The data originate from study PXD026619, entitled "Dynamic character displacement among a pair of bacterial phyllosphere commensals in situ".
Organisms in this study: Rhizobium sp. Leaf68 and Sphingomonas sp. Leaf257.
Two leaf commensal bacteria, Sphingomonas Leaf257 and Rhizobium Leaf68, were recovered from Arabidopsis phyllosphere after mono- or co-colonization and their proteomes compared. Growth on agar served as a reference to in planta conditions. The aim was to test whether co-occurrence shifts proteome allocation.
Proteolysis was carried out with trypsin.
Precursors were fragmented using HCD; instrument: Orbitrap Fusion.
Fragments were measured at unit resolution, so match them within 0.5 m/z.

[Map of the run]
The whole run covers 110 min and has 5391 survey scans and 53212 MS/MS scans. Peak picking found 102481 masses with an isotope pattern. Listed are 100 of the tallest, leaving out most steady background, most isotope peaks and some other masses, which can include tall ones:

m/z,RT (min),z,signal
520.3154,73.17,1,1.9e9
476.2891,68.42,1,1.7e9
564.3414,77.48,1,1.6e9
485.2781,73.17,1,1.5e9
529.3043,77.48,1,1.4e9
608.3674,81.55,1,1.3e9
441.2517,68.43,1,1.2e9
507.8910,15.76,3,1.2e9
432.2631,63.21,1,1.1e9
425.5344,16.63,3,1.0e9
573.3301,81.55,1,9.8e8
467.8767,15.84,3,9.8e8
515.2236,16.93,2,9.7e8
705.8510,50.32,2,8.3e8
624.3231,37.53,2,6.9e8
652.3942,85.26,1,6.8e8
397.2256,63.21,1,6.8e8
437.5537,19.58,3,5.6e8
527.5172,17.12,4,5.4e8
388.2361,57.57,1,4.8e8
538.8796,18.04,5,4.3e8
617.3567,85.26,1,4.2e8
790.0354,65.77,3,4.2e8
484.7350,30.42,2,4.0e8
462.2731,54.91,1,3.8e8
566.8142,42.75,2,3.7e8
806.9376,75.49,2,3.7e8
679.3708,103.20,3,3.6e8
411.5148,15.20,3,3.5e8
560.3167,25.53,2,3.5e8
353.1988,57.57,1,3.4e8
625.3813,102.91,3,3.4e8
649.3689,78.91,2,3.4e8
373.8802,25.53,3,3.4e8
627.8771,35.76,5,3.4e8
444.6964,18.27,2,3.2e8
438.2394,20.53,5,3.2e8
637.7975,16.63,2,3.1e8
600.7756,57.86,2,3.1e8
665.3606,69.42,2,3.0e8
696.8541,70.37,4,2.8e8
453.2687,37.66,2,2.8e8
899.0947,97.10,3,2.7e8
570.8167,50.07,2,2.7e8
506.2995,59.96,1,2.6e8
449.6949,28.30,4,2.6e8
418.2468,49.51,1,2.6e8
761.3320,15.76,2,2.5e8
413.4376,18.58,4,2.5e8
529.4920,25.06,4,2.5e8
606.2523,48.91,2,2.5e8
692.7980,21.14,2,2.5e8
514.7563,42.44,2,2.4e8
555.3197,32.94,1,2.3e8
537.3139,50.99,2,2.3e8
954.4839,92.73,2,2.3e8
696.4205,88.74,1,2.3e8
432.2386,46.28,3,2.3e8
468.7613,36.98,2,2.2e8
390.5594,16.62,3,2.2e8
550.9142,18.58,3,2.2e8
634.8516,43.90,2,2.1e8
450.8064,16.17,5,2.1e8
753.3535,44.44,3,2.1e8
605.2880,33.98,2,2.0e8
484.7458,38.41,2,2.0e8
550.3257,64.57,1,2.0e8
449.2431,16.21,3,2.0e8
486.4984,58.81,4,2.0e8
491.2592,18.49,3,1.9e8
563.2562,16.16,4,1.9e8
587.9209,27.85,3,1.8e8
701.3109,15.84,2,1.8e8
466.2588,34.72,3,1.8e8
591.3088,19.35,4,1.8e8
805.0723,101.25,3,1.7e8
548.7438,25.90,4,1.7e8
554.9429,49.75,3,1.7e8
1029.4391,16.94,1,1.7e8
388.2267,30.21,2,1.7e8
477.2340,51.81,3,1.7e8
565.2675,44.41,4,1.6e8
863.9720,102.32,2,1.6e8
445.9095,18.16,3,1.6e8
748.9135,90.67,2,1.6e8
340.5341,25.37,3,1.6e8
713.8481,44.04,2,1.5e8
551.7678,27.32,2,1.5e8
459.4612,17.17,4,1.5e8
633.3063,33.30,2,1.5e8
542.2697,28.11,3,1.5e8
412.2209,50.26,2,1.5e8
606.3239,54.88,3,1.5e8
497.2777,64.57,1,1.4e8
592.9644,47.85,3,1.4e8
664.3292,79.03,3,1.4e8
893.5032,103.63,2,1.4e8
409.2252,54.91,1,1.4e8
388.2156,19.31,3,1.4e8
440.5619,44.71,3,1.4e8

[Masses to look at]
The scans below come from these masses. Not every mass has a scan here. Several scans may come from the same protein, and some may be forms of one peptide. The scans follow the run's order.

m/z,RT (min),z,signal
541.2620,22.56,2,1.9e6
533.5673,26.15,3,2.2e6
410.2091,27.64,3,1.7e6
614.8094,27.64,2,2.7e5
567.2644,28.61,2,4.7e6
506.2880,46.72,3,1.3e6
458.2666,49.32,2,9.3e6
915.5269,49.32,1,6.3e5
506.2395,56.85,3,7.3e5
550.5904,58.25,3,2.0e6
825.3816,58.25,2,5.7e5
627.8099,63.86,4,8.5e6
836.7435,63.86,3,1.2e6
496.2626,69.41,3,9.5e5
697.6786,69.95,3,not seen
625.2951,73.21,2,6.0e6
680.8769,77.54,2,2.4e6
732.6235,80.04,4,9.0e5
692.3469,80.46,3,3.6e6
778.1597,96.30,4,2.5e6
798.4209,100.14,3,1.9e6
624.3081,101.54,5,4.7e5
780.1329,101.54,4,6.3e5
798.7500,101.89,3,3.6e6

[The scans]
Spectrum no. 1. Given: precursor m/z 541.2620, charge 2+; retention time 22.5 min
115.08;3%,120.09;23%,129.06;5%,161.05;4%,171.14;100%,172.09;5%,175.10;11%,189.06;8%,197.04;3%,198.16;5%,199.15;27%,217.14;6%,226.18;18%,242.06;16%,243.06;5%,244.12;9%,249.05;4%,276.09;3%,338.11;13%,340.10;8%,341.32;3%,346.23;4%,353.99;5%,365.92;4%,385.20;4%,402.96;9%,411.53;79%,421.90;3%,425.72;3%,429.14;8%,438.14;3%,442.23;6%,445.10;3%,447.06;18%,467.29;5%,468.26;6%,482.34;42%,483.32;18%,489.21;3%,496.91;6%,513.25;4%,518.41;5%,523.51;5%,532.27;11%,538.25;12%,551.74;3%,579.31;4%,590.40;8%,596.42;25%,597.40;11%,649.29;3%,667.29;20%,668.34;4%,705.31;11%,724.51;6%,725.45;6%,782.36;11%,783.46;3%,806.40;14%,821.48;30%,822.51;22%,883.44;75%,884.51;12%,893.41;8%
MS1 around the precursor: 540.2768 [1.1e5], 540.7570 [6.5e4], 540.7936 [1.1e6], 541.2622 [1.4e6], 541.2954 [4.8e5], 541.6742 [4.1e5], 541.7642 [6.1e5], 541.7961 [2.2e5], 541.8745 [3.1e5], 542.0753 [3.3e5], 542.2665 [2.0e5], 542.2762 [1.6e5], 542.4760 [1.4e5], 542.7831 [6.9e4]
Ions assigned: 175.10 -> y1 +R, 338.11 -> y2 +Y, 467.29 -> y3 +E, 538.25 -> y4 +A, 667.29 -> y5 +E, 782.36 -> y6 +D, 883.44 -> y7 +T, 442.23 -> y7(2+), 199.15 -> b2 +VV, 649.29 -> y5-H2O, 171.14 -> a2, 532.27 -> prec-H2O(2+), 668.34 -> y5 M+1, 783.46 -> y6 M+1, 884.51 -> y7 M+1
Match: VVTDEAEYR
Est. probability: 99%
Alternative assignments: none

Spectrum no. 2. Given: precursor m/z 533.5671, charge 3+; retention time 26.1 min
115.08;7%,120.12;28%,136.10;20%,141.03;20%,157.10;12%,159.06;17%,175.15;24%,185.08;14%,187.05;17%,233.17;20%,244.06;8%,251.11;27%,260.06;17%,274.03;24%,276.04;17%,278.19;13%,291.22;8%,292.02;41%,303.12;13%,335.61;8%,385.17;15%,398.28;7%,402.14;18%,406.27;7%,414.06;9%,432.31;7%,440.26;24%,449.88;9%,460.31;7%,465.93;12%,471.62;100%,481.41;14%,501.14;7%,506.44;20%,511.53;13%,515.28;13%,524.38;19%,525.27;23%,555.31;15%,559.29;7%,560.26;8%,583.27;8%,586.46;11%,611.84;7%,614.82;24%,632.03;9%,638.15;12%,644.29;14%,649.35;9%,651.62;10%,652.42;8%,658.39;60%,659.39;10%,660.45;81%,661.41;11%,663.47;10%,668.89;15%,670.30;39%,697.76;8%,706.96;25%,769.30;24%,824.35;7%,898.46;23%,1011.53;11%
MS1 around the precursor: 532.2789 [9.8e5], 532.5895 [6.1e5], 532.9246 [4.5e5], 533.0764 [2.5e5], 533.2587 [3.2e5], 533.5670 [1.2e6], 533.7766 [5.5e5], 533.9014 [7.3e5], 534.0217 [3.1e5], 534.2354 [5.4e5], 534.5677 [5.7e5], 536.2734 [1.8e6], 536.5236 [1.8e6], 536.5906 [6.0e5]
Ions assigned: 175.15 -> y1 +R, 303.12 -> y2 +Q, 440.26 -> y3 +H, 555.31 -> y4 +D, 278.19 -> y4(2+), 670.30 -> y5 +D, 335.61 -> y5(2+), 769.30 -> y6 +V, 898.46 -> y7 +E, 449.88 -> y7(2+), 1011.53 -> y8 +L, 506.44 -> y8(2+), 586.46 -> y9(2+) +C[Carbamidomethyl], 614.82 -> y10(2+) +G, 658.39 -> y11(2+) +S, 706.96 -> y12(2+) +P, 471.62 -> y12(3+), 187.05 -> b2 +AD, 157.10 -> y1-H2O, 159.06 -> a2, 560.26 -> a6
Match: ADPSGC[Carbamidomethyl]LEVDDHQR
Est. probability: 99%
Alternative assignments: none

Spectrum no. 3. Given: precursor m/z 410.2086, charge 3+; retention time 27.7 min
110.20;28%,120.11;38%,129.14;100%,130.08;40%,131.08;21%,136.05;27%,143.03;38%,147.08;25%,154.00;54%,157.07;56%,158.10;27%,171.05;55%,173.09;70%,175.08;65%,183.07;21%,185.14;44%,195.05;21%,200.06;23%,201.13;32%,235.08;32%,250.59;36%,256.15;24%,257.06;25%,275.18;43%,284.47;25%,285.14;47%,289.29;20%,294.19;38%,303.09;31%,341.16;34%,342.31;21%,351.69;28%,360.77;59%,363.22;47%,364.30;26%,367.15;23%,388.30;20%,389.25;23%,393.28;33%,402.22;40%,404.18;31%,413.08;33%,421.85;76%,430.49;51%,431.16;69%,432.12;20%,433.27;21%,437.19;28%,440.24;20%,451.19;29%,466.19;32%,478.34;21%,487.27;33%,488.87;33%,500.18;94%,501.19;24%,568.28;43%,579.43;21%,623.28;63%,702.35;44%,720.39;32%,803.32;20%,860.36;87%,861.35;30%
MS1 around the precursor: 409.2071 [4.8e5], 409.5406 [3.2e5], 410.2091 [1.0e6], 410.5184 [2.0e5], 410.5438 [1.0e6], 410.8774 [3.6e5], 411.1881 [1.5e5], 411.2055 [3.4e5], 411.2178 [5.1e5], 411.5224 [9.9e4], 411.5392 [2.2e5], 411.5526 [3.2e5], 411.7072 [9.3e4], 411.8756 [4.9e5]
Ions assigned: 175.08 -> y1 +R, 363.22 -> y3 +GM, 500.18 -> y4 +H, 702.35 -> y6 +SD, 351.69 -> y6(2+), 235.08 -> y6(3+), 803.32 -> y7 +T, 402.22 -> y7(2+), 860.36 -> y8 +G, 431.16 -> y8(2+), 487.27 -> y9(2+) +I, 157.07 -> b2 +VG, 256.15 -> b3 +V, 478.34 -> y9-H2O(2+), 129.14 -> a2, 404.18 -> prec-H2O(3+), 110.20 -> immonium H, 501.19 -> y4 M+1, 861.35 -> y8 M+1
Match: VGVIGTSDHGMR
Est. probability: 99%
Alternative assignments: none

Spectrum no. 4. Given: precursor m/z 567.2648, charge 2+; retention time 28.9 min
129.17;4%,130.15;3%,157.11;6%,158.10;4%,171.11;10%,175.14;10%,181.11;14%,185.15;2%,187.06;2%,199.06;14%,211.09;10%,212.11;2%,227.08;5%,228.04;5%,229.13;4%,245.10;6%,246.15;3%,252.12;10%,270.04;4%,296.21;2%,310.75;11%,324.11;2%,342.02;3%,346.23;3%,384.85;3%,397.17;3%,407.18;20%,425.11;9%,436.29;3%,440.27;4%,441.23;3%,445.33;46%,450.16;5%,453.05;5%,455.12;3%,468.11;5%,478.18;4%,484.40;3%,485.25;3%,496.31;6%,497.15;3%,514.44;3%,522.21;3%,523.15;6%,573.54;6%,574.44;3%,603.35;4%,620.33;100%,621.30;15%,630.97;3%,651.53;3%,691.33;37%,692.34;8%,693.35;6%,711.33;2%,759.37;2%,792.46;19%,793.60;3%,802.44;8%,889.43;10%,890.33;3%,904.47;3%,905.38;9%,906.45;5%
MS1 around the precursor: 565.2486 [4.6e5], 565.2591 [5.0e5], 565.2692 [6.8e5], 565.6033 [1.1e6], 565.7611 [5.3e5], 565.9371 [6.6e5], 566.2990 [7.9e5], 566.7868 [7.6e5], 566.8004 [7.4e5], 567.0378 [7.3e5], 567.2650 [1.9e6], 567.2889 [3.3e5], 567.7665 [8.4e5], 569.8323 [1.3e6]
Ions assigned: 175.14 -> y1 +R, 436.29 -> y3 +NF, 620.33 -> y5 +PS, 310.75 -> y5(2+), 691.33 -> y6 +A, 346.23 -> y6(2+), 792.46 -> y7 +T, 889.43 -> y8 +P, 445.33 -> y8(2+), 245.10 -> b2 +ED, 157.11 -> y1-H2O, 603.35 -> y5-NH3, 227.08 -> b2-H2O, 324.11 -> b3-H2O, 425.11 -> b4-H2O, 496.31 -> b5-H2O, 497.15 -> b5-H2O M+1, 621.30 -> y5 M+1, 692.34 -> y6 M+1, 793.60 -> y7 M+1, 890.33 -> y8 M+1
Match: EDPTAPSNFR
Est. probability: 99%
Alternative assignments: none

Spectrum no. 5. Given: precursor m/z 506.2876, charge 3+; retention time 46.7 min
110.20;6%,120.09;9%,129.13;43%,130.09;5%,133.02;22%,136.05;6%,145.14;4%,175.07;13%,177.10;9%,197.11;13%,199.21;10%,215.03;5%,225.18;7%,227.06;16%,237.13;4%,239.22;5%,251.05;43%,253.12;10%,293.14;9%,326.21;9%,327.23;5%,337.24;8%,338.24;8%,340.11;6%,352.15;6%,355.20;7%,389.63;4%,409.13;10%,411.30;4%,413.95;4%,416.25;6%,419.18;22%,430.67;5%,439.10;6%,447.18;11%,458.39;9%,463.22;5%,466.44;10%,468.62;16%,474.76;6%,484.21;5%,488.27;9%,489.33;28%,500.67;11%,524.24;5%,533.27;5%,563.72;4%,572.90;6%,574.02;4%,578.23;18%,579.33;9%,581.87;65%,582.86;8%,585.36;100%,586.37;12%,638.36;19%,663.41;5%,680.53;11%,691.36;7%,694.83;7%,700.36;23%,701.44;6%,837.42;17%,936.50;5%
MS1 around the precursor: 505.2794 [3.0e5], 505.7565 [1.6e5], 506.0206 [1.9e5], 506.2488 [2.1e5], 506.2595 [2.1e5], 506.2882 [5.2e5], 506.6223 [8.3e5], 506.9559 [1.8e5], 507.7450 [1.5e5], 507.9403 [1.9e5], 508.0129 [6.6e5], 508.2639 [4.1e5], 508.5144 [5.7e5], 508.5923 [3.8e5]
Ions assigned: 175.07 -> y1 +R, 488.27 -> y4 +ALE, 585.36 -> y5 +P, 293.14 -> y5(2+), 700.36 -> y6 +D, 837.42 -> y7 +H, 419.18 -> y7(2+), 936.50 -> y8 +V, 468.62 -> y8(2+), 533.27 -> y9(2+) +E, 581.87 -> y10(2+) +P, 638.36 -> y11(2+) +L, 694.83 -> y12(2+) +L, 355.20 -> b3 +KLL, 680.53 -> b6 +PEV, 409.13 -> b7(2+) +H, 225.18 -> b2-NH3, 337.24 -> b3-H2O, 500.67 -> prec-H2O(3+), 110.20 -> immonium H, 586.37 -> y5 M+1, 701.44 -> y6 M+1
Match: KLLPEVHDPALER
Est. probability: 99%
Alternative assignments: none

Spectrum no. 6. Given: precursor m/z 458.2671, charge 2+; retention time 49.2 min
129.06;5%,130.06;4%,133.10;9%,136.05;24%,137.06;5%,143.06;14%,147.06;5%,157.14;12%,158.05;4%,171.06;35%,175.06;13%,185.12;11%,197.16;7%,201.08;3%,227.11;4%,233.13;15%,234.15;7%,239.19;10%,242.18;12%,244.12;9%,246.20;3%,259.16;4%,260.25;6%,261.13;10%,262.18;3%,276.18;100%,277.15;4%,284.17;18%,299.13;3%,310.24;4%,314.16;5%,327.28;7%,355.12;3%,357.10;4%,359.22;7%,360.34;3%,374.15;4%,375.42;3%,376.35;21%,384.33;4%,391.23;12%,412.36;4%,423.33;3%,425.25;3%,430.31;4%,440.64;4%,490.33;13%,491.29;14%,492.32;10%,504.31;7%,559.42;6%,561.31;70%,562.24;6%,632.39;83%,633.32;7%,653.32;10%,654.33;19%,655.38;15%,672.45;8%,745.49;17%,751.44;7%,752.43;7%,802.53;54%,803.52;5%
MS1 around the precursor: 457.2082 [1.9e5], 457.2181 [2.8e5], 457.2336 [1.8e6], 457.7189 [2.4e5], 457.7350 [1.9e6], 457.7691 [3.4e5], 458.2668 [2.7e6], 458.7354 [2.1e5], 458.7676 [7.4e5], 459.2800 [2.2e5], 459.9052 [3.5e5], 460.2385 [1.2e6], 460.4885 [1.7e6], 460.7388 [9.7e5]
Ions assigned: 175.06 -> y1 +R, 276.18 -> y2 +T, 391.23 -> y3 +D, 504.31 -> y4 +I, 561.31 -> y5 +G, 632.39 -> y6 +A, 745.49 -> y7 +L, 802.53 -> y8 +G, 171.06 -> b2 +IG, 284.17 -> b3 +L, 412.36 -> b5 +AG, 157.14 -> y1-H2O, 259.16 -> y2-NH3, 374.15 -> y3-NH3, 143.06 -> a2, 327.28 -> a4, 562.24 -> y5 M+1, 633.32 -> y6 M+1, 803.52 -> y8 M+1
Match: IGLAGIDTR
Est. probability: 99%
Alternative assignments: none

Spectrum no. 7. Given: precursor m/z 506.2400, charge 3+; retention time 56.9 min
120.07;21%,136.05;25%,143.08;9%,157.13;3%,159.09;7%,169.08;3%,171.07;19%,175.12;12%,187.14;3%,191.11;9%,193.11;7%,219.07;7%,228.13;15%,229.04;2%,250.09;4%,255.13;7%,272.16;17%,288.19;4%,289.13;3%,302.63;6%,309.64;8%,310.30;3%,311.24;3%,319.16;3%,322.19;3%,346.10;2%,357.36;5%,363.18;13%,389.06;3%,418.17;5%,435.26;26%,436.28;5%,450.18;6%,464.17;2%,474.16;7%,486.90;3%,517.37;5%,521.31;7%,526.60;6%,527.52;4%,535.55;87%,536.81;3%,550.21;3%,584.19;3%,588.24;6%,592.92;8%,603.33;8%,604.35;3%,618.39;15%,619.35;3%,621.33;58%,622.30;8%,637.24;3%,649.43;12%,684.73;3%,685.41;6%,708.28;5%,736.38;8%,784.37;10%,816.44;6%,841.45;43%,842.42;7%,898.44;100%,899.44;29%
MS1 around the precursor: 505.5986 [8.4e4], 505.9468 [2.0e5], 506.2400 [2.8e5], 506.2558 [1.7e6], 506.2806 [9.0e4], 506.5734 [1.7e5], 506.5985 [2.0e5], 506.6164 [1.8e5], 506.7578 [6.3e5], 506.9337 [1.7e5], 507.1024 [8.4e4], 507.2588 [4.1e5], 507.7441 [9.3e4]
Ions assigned: 175.12 -> y1 +R, 319.16 -> y3 +GS, 521.31 -> y5 +AM, 618.39 -> y6 +P, 309.64 -> y6(2+), 288.19 -> b2 +MR, 435.26 -> b3 +F, 550.21 -> b4 +D, 637.24 -> b5 +S, 736.38 -> b6 +V, 157.13 -> y1-H2O, 120.07 -> immonium F, 136.05 -> immonium Y, 436.28 -> b3 M+1, 619.35 -> y6 M+1
Match: MRFDSVYPAMGSR
Est. probability: 99%
Alternative assignments: none

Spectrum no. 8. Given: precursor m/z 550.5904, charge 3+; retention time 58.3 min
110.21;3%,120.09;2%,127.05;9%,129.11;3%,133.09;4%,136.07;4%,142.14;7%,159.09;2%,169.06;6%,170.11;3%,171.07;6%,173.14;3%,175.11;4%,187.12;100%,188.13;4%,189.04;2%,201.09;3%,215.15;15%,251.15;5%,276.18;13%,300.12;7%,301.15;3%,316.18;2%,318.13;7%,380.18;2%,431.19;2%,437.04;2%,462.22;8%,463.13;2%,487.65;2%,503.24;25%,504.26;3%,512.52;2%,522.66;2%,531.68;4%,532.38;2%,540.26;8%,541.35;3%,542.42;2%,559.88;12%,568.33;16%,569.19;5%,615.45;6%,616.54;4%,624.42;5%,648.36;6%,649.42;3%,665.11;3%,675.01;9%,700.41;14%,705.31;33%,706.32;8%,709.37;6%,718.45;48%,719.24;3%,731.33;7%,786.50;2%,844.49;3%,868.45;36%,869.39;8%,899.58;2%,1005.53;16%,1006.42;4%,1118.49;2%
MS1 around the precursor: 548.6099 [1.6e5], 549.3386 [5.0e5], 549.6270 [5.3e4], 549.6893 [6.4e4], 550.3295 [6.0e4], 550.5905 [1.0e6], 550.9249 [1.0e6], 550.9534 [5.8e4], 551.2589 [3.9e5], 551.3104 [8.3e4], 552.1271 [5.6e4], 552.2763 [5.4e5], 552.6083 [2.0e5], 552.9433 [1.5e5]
Ions assigned: 175.11 -> y1 +R, 276.18 -> y2 +T, 462.22 -> y4 +GE, 648.36 -> y5 +W, 705.31 -> y6 +G, 868.45 -> y7 +Y, 1005.53 -> y8 +H, 503.24 -> y8(2+), 1118.49 -> y9 +L, 559.88 -> y9(2+), 624.42 -> y10(2+) +E, 675.01 -> y11(2+) +T, 718.45 -> y12(2+) +S, 215.15 -> b2 +DV, 532.38 -> b5 +STE, 187.12 -> a2, 110.21 -> immonium H, 136.07 -> immonium Y, 159.09 -> immonium W, 463.13 -> y4 M+1, 649.42 -> y5 M+1, 706.32 -> y6 M+1, 869.39 -> y7 M+1, 1006.42 -> y8 M+1
Match: DVSTELHYGWGETR
Est. probability: 99%
Alternative assignments: none

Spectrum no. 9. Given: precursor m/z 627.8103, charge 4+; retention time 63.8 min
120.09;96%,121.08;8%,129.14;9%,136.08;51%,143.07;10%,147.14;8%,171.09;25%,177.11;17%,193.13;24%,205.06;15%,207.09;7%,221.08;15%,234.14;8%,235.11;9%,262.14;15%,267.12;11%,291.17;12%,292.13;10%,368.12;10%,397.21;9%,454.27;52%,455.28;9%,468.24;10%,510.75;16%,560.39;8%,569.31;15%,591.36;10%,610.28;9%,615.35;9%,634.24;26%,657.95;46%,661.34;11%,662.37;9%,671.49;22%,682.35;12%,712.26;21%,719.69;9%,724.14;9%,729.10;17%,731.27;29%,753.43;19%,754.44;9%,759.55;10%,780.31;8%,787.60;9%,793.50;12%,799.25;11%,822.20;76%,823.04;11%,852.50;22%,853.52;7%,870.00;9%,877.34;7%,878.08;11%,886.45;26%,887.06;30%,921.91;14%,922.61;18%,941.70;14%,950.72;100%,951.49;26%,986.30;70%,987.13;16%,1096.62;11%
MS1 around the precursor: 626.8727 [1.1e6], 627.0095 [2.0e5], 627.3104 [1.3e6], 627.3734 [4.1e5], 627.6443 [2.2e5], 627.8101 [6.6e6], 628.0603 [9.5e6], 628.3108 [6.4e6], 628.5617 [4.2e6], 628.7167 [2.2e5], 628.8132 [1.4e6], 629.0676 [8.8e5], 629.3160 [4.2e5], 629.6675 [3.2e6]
Ions assigned: 147.14 -> y1 +K, 234.14 -> y2 +S, 291.17 -> y3 +G, 454.27 -> y4 +Y, 569.31 -> y5 +D, 682.35 -> y6 +I, 753.43 -> y7 +A, 852.50 -> y8 +V, 671.49 -> y12(2+), 729.10 -> y13(2+) +D, 793.50 -> y14(2+) +E, 822.20 -> y15(2+) +G, 886.45 -> y16(2+) +E, 921.91 -> y17(2+) +A, 615.35 -> y17(3+), 950.72 -> y18(2+) +G, 986.30 -> y19(2+) +A, 657.95 -> y19(3+), 171.09 -> b2 +LG, 129.14 -> y1-H2O, 877.34 -> y16-H2O(2+), 143.07 -> a2, 591.36 -> b6-H2O or y16(3+), 120.09 -> immonium F, 136.08 -> immonium Y, 455.28 -> y4 M+1, 754.44 -> y7 M+1, 853.52 -> y8 M+1
Match: LGFGYAGAEGEDRPHVVAIDYGSK
Est. probability: 99%
Alternative assignments: none

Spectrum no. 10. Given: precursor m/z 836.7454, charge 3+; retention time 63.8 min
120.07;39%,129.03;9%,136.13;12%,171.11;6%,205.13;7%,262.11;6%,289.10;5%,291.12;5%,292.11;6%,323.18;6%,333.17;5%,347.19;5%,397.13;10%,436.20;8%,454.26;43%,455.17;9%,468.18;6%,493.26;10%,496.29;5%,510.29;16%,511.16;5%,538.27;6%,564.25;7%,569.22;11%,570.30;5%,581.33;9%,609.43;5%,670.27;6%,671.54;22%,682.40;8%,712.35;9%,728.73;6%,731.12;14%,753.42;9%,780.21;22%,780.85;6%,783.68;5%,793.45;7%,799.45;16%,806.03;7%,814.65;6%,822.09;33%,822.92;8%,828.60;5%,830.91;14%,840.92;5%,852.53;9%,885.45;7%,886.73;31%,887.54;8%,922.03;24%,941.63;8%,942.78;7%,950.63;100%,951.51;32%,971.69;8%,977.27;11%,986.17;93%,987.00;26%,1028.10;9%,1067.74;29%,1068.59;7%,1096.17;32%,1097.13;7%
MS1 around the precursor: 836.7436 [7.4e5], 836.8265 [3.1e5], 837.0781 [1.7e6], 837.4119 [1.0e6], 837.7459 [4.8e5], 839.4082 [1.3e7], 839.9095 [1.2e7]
Same neutral mass as scan 9, in a different charge state and at about the same time. Shared peaks include that scan's y7, y8, y12(2+), y15(2+), y16(2+), y17(2+), y18(2+) and y19(2+).
Ions assigned: 291.12 -> y3 +GSK, 454.26 -> y4 +Y, 569.22 -> y5 +D, 682.40 -> y6 +I, 753.42 -> y7 +A, 852.53 -> y8 +V, 671.54 -> y12(2+), 822.09 -> y15(2+) +GED, 886.73 -> y16(2+) +E, 922.03 -> y17(2+) +A, 950.63 -> y18(2+) +G, 986.17 -> y19(2+) +A, 1067.74 -> y20(2+) +Y, 712.35 -> y20(3+), 1096.17 -> y21(2+) +G, 731.12 -> y21(3+), 780.21 -> y22(3+) +F, 799.45 -> y23(3+) +G, 171.11 -> b2 +LG, 538.27 -> b5 +FGY, 609.43 -> b6 +A, 1028.10 -> b20(2+), 129.03 -> y1-H2O, 436.20 -> y4-H2O, 977.27 -> y19-H2O(2+), 510.29 -> a5, 581.33 -> a6, 830.91 -> prec-H2O(3+), 120.07 -> immonium F, 136.13 -> immonium Y, 455.17 -> y4 M+1, 570.30 -> y5 M+1
Match: LGFGYAGAEGEDRPHVVAIDYGSK
Est. probability: 99%
Alternative assignments: none

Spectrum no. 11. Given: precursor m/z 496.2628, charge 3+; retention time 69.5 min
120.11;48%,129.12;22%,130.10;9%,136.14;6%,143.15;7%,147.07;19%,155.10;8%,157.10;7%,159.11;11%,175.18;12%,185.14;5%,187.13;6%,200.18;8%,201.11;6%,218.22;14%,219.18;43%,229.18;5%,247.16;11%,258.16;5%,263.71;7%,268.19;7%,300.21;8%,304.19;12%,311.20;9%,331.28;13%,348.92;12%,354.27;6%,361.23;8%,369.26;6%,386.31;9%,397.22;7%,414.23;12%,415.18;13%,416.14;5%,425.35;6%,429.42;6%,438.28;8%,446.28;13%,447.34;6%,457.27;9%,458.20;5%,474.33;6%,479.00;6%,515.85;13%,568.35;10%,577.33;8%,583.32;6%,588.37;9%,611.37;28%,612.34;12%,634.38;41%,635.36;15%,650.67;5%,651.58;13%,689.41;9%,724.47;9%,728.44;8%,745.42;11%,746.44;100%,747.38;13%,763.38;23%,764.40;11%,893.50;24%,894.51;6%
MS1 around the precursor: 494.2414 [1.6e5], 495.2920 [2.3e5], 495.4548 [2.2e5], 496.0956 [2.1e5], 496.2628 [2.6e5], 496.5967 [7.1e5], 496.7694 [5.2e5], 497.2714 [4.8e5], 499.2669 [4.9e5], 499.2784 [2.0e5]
Ions assigned: 147.07 -> y1 +K, 218.22 -> y2 +A, 331.28 -> y3 +L, 446.28 -> y4 +D, 577.33 -> y5 +M, 634.38 -> y6 +G, 763.38 -> y7 +E, 515.85 -> y10(2+) +PGL, 136.14 -> b3(2+) +AKA, 457.27 -> b4 +W, 229.18 -> b4(2+), 611.37 -> b6 +PG, 724.47 -> b7 +L, 129.12 -> y1-H2O, 745.42 -> y7-H2O, 893.50 -> b9-NH3, 159.11 -> immonium W, 612.34 -> b6 M+1, 764.40 -> y7 M+1, 894.51 -> b9-NH3 M+1
Match: AKAWPGLEGMDLAK
Est. probability: 99%
Alternative assignments: none

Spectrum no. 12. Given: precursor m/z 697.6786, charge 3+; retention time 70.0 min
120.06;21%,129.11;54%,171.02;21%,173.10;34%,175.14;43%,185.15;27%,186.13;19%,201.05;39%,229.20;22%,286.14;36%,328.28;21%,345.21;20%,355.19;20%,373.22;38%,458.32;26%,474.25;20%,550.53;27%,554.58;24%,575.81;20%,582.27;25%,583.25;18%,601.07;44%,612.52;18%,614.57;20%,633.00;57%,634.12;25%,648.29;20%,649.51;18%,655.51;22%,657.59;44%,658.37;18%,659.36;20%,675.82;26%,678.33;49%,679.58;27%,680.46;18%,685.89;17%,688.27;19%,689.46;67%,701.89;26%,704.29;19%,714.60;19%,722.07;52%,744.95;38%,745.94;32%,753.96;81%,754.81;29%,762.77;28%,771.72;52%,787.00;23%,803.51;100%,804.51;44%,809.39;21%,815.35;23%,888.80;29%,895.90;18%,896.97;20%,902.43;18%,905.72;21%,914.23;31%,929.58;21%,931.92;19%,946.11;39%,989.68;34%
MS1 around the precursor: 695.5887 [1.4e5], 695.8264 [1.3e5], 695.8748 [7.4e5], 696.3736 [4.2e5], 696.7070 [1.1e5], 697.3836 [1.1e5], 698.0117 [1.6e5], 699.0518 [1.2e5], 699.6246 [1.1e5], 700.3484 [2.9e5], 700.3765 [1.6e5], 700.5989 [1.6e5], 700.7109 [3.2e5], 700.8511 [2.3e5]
Ions assigned: 175.14 -> y1 +R, 474.25 -> y4 +AVE, 678.33 -> y6 +GF, 815.35 -> y7 +H, 929.58 -> y8 +N, 633.00 -> y11(2+) +TSM[Oxidation], 689.46 -> y12(2+) +I, 753.96 -> y13(2+) +E, 803.51 -> y14(2+) +V, 888.80 -> y16(2+) +GL, 946.11 -> y17(2+) +D, 989.68 -> y18(2+) +S, 201.05 -> b2 +LS, 373.22 -> b4 +DG, 355.19 -> b4-H2O, 173.10 -> a2, 345.21 -> a4, 582.27 -> y10(2+) or b11(2+), 809.39 -> b15(2+) or b8-H2O, 120.06 -> immonium F
Match: LSDGLVEITSM[Oxidation]NHGFAVER
Est. probability: 99%
Alternative assignments: none

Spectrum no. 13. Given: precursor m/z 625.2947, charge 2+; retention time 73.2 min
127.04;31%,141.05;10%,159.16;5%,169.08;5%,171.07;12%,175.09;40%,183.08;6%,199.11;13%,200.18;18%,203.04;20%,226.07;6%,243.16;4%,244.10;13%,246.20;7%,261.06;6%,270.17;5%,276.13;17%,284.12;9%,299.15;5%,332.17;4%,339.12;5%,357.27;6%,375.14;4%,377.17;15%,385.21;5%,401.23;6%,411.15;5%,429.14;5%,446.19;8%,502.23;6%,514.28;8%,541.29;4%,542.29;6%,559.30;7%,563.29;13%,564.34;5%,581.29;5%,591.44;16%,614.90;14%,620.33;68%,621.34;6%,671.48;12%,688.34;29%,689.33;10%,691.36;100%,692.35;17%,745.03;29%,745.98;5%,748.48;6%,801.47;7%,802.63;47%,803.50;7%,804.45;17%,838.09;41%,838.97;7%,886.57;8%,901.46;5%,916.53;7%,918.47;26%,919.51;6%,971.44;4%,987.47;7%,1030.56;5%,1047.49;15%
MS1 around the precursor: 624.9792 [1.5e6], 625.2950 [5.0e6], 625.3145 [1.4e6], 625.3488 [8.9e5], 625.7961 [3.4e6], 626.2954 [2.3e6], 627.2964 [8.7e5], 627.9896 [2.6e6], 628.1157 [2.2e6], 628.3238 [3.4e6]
Ions assigned: 246.20 -> y2 +AR, 377.17 -> y3 +M, 563.29 -> y4 +W, 620.33 -> y5 +G, 691.36 -> y6 +A, 804.45 -> y7 +L, 918.47 -> y8 +N, 1047.49 -> y9 +E, 203.04 -> b2 +AM, 332.17 -> b3 +E, 446.19 -> b4 +N, 559.30 -> b5 +L, 901.46 -> y8-NH3, 1030.56 -> y9-NH3, 429.14 -> b4-NH3, 541.29 -> b5-H2O, 542.29 -> b5-NH3, 987.47 -> b9-NH3, 175.09 -> y1 or a2, 159.16 -> immonium W, 564.34 -> y4 M+1, 621.34 -> y5 M+1, 692.35 -> y6 M+1, 919.51 -> y8 M+1
Match: AMENLAGWMAR
Est. probability: 99%
Alternative assignments: none

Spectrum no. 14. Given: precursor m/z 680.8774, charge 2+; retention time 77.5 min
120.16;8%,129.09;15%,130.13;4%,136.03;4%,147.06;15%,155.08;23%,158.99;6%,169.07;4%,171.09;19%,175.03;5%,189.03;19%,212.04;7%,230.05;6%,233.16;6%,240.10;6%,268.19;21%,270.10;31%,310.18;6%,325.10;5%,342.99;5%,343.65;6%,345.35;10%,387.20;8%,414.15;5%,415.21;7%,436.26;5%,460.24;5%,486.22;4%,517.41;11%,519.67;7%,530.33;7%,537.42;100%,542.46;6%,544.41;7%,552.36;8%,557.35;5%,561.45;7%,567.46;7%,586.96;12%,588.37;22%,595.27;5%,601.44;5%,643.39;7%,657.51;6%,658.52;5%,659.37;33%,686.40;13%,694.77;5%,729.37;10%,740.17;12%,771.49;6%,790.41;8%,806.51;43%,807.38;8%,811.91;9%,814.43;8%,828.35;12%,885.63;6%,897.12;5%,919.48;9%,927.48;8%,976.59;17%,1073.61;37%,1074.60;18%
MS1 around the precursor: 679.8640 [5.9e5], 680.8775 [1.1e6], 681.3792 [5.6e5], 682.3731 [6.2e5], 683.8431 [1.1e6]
Ions assigned: 147.06 -> y1 +K, 345.35 -> y3 +VV, 517.41 -> y5 +GD, 588.37 -> y6 +A, 659.37 -> y7 +A, 806.51 -> y8 +F, 919.48 -> y9 +L, 976.59 -> y10 +G, 1073.61 -> y11 +P, 586.96 -> y12(2+) +V, 189.03 -> b2 +TS, 129.09 -> y1-H2O, 171.09 -> b2-H2O, 270.10 -> b3-H2O, 414.15 -> a5, 537.42 -> y11(2+) or b6-H2O, 120.16 -> immonium F, 807.38 -> y8 M+1, 1074.60 -> y11 M+1
Match: TSVPGLFAAGDVVK
Est. probability: 99%
Alternative assignments: none

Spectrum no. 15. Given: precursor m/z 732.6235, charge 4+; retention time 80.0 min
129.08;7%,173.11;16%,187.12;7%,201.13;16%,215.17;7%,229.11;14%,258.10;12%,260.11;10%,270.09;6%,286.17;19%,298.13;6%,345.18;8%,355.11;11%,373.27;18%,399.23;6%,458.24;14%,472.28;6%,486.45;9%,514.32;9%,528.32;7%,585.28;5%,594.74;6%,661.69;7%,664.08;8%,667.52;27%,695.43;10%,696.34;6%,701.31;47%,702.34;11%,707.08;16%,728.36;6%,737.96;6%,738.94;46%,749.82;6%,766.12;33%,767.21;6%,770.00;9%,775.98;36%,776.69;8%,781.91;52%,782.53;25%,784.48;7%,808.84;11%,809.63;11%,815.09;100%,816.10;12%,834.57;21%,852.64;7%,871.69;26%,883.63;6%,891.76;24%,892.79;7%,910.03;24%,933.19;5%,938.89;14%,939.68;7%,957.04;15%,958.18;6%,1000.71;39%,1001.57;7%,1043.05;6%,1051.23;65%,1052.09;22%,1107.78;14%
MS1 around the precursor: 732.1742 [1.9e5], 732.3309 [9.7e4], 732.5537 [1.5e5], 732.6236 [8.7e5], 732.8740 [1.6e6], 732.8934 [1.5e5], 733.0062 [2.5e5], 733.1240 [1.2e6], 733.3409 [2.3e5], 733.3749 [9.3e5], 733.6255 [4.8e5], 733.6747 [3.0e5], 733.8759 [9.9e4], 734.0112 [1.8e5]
Compared with scan 12, the neutral mass is about 836.45 Da heavier. The peaks in common include scan 12's b2 and b4. Moved by the same mass, divided by the ion's charge: scan 12's y11(2+) to 1051.23 (y19(2+) here), y12(2+) to 1107.78 (y20(2+) here).
Ions assigned: 528.32 -> y5, 514.32 -> y9(2+), 664.08 -> y12(2+) +AVE, 766.12 -> y14(2+) +GF, 834.57 -> y15(2+) +H, 891.76 -> y16(2+) +N, 957.04 -> y17(2+) +M, 1000.71 -> y18(2+) +S, 667.52 -> y18(3+), 1051.23 -> y19(2+) +T, 701.31 -> y19(3+), 1107.78 -> y20(2+) +I, 738.94 -> y20(3+), 781.91 -> y21(3+) +E, 815.09 -> y22(3+) +V, 852.64 -> y23(3+) +L, 910.03 -> y25(3+) +DG, 938.89 -> y26(3+) +S, 201.13 -> b2 +LS, 373.27 -> b4 +DG, 486.45 -> b5 +L, 585.28 -> b6 +V, 229.11 -> y2-NH3, 298.13 -> b3-H2O, 355.11 -> b4-H2O, 173.11 -> a2, 345.18 -> a4, 458.24 -> a5, 871.69 -> y8 or y24(3+)
Match: LSDGLVEITSMNHGFAVERETLPANAR
Est. probability: 99%
Alternative assignments: none

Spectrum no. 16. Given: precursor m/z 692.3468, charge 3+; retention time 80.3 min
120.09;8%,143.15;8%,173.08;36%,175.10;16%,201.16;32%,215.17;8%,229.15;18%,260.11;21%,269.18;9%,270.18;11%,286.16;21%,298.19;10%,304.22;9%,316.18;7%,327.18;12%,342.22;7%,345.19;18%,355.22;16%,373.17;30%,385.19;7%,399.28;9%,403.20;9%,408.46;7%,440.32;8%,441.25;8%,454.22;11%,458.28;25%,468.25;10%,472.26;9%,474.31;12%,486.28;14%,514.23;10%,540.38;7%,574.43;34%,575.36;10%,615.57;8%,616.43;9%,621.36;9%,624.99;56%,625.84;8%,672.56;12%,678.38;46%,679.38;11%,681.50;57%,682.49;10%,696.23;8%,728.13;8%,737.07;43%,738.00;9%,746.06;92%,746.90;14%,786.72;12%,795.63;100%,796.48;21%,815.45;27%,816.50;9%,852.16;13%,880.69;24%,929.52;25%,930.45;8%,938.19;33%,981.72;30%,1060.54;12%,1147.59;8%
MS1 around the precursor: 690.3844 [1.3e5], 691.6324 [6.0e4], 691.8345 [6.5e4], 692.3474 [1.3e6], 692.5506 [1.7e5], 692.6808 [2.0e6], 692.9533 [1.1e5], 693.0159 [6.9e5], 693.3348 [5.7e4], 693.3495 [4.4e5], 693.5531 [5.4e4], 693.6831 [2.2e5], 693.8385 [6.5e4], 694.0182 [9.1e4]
Compared with scan 12, the neutral mass is about 16.00 Da lighter. The peaks in common include that scan's b2, b4, y1, y4, y6, y7 and y8. Shifted by that mass, divided by the ion's charge: that scan's y11(2+) to 624.99, y12(2+) to 681.50, y13(2+) to 746.06, y14(2+) to 795.63, y16(2+) to 880.69.
Ions assigned: 175.10 -> y1 +R, 304.22 -> y2 +E, 403.20 -> y3 +V, 474.31 -> y4 +A, 621.36 -> y5 +F, 678.38 -> y6 +G, 815.45 -> y7 +H, 408.46 -> y7(2+), 929.52 -> y8 +N, 1060.54 -> y9 +M, 1147.59 -> y10 +S, 574.43 -> y10(2+), 624.99 -> y11(2+) +T, 681.50 -> y12(2+) +I, 746.06 -> y13(2+) +E, 795.63 -> y14(2+) +V, 852.16 -> y15(2+) +L, 880.69 -> y16(2+) +G, 938.19 -> y17(2+) +D, 981.72 -> y18(2+) +S, 201.16 -> b2 +LS, 316.18 -> b3 +D, 373.17 -> b4 +G, 486.28 -> b5 +L, 728.13 -> b14(2+), 286.16 -> y2-H2O, 385.19 -> y3-H2O, 737.07 -> y13-H2O(2+), 298.19 -> b3-H2O, 355.22 -> b4-H2O, 468.25 -> b5-H2O, 173.08 -> a2, 345.19 -> a4, 458.28 -> a5, 120.09 -> immonium F, 679.38 -> y6 M+1, 816.50 -> y7 M+1, 930.45 -> y8 M+1
Match: LSDGLVEITSMNHGFAVER
Est. probability: 99%
Alternative assignments: none

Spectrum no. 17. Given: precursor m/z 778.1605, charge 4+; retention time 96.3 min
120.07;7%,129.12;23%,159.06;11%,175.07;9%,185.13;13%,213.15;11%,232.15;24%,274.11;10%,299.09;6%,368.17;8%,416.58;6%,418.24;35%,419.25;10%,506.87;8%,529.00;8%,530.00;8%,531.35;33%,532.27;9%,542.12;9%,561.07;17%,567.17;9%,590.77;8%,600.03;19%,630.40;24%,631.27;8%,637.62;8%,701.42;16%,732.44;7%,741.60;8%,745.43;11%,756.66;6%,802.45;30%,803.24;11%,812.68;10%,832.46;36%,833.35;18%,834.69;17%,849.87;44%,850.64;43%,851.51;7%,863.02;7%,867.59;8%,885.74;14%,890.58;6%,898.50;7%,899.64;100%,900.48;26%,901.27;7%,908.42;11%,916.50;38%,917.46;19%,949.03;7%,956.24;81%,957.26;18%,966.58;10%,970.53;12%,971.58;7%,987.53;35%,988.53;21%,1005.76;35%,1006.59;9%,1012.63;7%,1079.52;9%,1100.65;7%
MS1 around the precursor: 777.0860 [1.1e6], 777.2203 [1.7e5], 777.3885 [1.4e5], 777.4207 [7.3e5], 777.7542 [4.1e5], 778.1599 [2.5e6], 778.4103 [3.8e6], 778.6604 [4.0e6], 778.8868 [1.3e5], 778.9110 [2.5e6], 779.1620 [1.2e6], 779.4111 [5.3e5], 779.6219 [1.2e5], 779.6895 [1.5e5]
Ions assigned: 175.07 -> y1 +R, 232.15 -> y2 +G, 418.24 -> y3 +W, 531.35 -> y4 +L, 745.43 -> y6 +DV, 802.45 -> y7 +G, 916.50 -> y8 +N, 987.53 -> y9 +A, 1100.65 -> y10 +L, 701.42 -> b7, 832.46 -> b8 +M, 567.17 -> b17(3+), 899.64 -> b18(2+) +V, 956.24 -> b19(2+) +L, 1005.76 -> b20(2+) +V, 898.50 -> y8-H2O, 970.53 -> y9-NH3, 368.17 -> b4-H2O, 890.58 -> b18-H2O(2+), 630.40 -> y5 or b6, 849.87 -> b17(2+) or y17(2+), 120.07 -> immonium F, 419.25 -> y3 M+1, 532.27 -> y4 M+1, 833.35 -> b8 M+1, 917.46 -> y8 M+1, 971.58 -> y9-NH3 M+1, 988.53 -> y9 M+1
Match: ADAKPFAMPEKPEGATGVLVLANGDVLWGR
Est. probability: 99%
Alternative assignments: none

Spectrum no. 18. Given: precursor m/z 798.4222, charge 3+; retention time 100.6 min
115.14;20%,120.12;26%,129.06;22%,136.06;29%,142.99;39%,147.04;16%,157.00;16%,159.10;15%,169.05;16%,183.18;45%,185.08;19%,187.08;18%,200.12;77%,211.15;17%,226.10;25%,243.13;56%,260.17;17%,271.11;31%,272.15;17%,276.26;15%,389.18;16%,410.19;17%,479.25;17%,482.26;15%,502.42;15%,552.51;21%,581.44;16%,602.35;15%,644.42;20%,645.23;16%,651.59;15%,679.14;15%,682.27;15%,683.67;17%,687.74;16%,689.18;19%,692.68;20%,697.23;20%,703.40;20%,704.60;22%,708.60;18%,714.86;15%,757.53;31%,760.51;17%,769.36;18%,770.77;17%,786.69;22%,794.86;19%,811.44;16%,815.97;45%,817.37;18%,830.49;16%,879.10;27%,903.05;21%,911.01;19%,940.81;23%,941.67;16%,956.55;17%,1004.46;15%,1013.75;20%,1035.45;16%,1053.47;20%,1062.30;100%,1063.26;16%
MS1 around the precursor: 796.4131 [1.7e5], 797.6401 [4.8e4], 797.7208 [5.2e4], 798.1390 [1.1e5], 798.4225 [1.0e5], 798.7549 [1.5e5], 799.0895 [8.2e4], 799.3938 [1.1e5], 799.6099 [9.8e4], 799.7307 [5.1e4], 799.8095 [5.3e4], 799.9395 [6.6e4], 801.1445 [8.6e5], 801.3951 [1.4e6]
Ions assigned: 147.04 -> y1 +K, 276.26 -> y2 +E, 389.18 -> y3 +L, 502.42 -> y4 +L, 644.42 -> y6 +AA, 757.53 -> y7 +I, 786.69 -> y15(2+), 956.55 -> y19(2+), 1013.75 -> y20(2+) +N, 1062.30 -> y21(2+) +P, 142.99 -> b2 +AA, 200.12 -> b3 +G, 271.11 -> b4 +A, 482.26 -> b6 +PN, 911.01 -> b20(2+), 115.14 -> a2, 243.13 -> a4, 120.12 -> immonium F
Match: AAGAPNGVIAHSAAGEFDIAALLEK
Est. probability: 99%
Alternative assignments: none

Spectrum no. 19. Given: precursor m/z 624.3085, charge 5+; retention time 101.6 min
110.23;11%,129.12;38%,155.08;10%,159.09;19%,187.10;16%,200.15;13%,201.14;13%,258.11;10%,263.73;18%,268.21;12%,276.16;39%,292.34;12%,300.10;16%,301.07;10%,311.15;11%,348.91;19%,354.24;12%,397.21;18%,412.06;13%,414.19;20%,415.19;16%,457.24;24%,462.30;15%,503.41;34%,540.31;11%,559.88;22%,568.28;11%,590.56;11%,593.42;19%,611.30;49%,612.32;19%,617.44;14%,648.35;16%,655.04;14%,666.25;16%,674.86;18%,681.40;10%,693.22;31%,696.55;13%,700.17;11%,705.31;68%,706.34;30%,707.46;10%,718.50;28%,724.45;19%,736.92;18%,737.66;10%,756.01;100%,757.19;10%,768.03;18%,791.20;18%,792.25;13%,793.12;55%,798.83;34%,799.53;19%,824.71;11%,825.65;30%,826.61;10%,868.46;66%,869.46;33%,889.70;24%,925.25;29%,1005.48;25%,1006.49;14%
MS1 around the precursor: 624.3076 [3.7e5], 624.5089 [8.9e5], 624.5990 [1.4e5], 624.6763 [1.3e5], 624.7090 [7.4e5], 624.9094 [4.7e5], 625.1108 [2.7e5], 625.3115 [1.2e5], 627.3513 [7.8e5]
Relative to scan 8, the neutral mass is about 1467.76 Da heavier. Recurring here: that scan's y5, y6, y7, y8, y8(2+), y9(2+), y11(2+) and y12(2+).
Ions assigned: 276.16 -> y2 +TR, 462.30 -> y4 +GE, 648.35 -> y5 +W, 705.31 -> y6 +G, 868.46 -> y7 +Y, 1005.48 -> y8 +H, 503.41 -> y8(2+), 559.88 -> y9(2+) +L, 674.86 -> y11(2+) +TE, 718.50 -> y12(2+) +S, 768.03 -> y13(2+) +V, 825.65 -> y14(2+) +D, 889.70 -> y15(2+) +K, 925.25 -> y16(2+) +A, 693.22 -> y18(3+) +DL, 756.01 -> y20(3+) +GM, 798.83 -> y21(3+) +E, 200.15 -> b2 +AK, 457.24 -> b4 +AW, 611.30 -> b6 +PG, 724.45 -> b7 +L, 258.11 -> y2-H2O, 159.09 -> immonium W, 612.32 -> b6 M+1, 706.34 -> y6 M+1, 869.46 -> y7 M+1, 1006.49 -> y8 M+1
Match: AKAWPGLEGMDLAKDVSTELHYGWGETR
Est. probability: 99%
Alternative assignments: none

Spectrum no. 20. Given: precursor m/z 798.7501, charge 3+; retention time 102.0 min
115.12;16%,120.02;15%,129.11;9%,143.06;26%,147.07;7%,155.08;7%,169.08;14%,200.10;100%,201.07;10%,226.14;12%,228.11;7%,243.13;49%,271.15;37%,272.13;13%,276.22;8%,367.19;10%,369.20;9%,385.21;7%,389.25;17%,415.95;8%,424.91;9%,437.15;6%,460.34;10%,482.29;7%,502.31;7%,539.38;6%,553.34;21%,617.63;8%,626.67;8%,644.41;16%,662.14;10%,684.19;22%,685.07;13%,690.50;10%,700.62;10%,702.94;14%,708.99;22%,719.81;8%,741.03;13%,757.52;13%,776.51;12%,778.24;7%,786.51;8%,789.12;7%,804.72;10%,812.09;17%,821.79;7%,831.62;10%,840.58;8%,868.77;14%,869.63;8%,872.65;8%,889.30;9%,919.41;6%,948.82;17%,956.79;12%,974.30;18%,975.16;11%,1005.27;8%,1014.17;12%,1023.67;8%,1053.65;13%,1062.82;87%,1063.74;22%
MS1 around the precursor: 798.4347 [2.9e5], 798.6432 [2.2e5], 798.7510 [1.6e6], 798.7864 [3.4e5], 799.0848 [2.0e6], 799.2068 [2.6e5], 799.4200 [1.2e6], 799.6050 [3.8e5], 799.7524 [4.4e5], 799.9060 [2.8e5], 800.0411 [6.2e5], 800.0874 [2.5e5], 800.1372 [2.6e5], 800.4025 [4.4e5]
Against scan 18, this peptide measures about 0.98 Da heavier. Shared peaks include scan 18's y2, y3, y4, y6, y7, y15(2+), y19(2+) and y20(2+).
Ions assigned: 147.07 -> y1 +K, 276.22 -> y2 +E, 389.25 -> y3 +L, 502.31 -> y4 +L, 644.41 -> y6 +AA, 757.52 -> y7 +I, 872.65 -> y8 +D, 786.51 -> y15(2+), 821.79 -> y16(2+) +A, 956.79 -> y19(2+) +GVI, 1014.17 -> y20(2+) +N[Deamidated], 1062.82 -> y21(2+) +P, 143.06 -> b2 +AA, 200.10 -> b3 +G, 271.15 -> b4 +A, 129.11 -> y1-H2O, 1005.27 -> y20-H2O(2+), 1053.65 -> y21-H2O(2+), 115.12 -> a2, 243.13 -> a4, 708.99 -> y14-H2O(2+) or y21(3+), 120.02 -> immonium F
Match: AAGAPN[Deamidated]GVIAHSAAGEFDIAALLEK
Est. probability: 60%
Alternative assignments: none

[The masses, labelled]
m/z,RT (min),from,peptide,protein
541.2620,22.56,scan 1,VVTDEAEYR,Thioredoxin reductase (A0A7Y7QRQ9)
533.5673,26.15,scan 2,ADPSGC[Carbamidomethyl]LEVDDHQR,Thioredoxin reductase (A0A7Y7QRQ9)
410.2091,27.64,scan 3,VGVIGTSDHGMR,Thioredoxin reductase (A0A7Y7QRQ9)
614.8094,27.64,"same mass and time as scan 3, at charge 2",VGVIGTSDHGMR,Thioredoxin reductase (A0A7Y7QRQ9)
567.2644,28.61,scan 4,EDPTAPSNFR,carA
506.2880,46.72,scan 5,KLLPEVHDPALER,Thioredoxin reductase (A0A7Y7QRQ9)
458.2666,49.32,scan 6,IGLAGIDTR,carA
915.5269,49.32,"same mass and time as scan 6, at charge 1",IGLAGIDTR,carA
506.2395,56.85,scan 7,MRFDSVYPAMGSR,Thioredoxin reductase (A0A7Y7QRQ9)
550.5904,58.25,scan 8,DVSTELHYGWGETR,carA
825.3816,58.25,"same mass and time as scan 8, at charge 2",DVSTELHYGWGETR,carA
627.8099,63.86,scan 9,LGFGYAGAEGEDRPHVVAIDYGSK,a variant or close relative of carA
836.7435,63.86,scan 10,LGFGYAGAEGEDRPHVVAIDYGSK,a variant or close relative of carA
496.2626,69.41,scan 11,AKAWPGLEGMDLAK,carA
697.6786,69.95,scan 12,LSDGLVEITSM[Oxidation]NHGFAVER,carA
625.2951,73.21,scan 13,AMENLAGWMAR,carA
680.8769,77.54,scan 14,TSVPGLFAAGDVVK,Thioredoxin reductase (A0A7Y7QRQ9)
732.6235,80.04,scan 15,LSDGLVEITSMNHGFAVERETLPANAR,carA
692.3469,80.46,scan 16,LSDGLVEITSMNHGFAVER,carA
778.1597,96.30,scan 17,ADAKPFAMPEKPEGATGVLVLANGDVLWGR,carA
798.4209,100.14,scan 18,AAGAPNGVIAHSAAGEFDIAALLEK,a variant or close relative of carA
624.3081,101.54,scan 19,AKAWPGLEGMDLAKDVSTELHYGWGETR,carA
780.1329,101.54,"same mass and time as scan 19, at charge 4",AKAWPGLEGMDLAKDVSTELHYGWGETR,carA
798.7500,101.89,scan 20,AAGAPN[Deamidated]GVIAHSAAGEFDIAALLEK (uncertain),"a variant or close relative of carA, if the peptide is right"

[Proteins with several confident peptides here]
- Scans 1, 2, 3, 5, 7 and 14: 6 peptides of Thioredoxin reductase (HKX05_01610, A0A7Y7QRQ9, Sphingomonas sanguinis). These scans cover residues 90-98, 115-127, 146-157, 219-231 and 244-271 of its 302 residues.
- Scans 4, 6, 8, 9, 10, 11, 12, 13, 15, 16, 17, 18 and 19: 11 peptides of Carbamoyl phosphate synthase small chain (carA, A0A147J9D7, Sphingomonas sanguinis) or of its close relatives. Scan 20 may belong here too.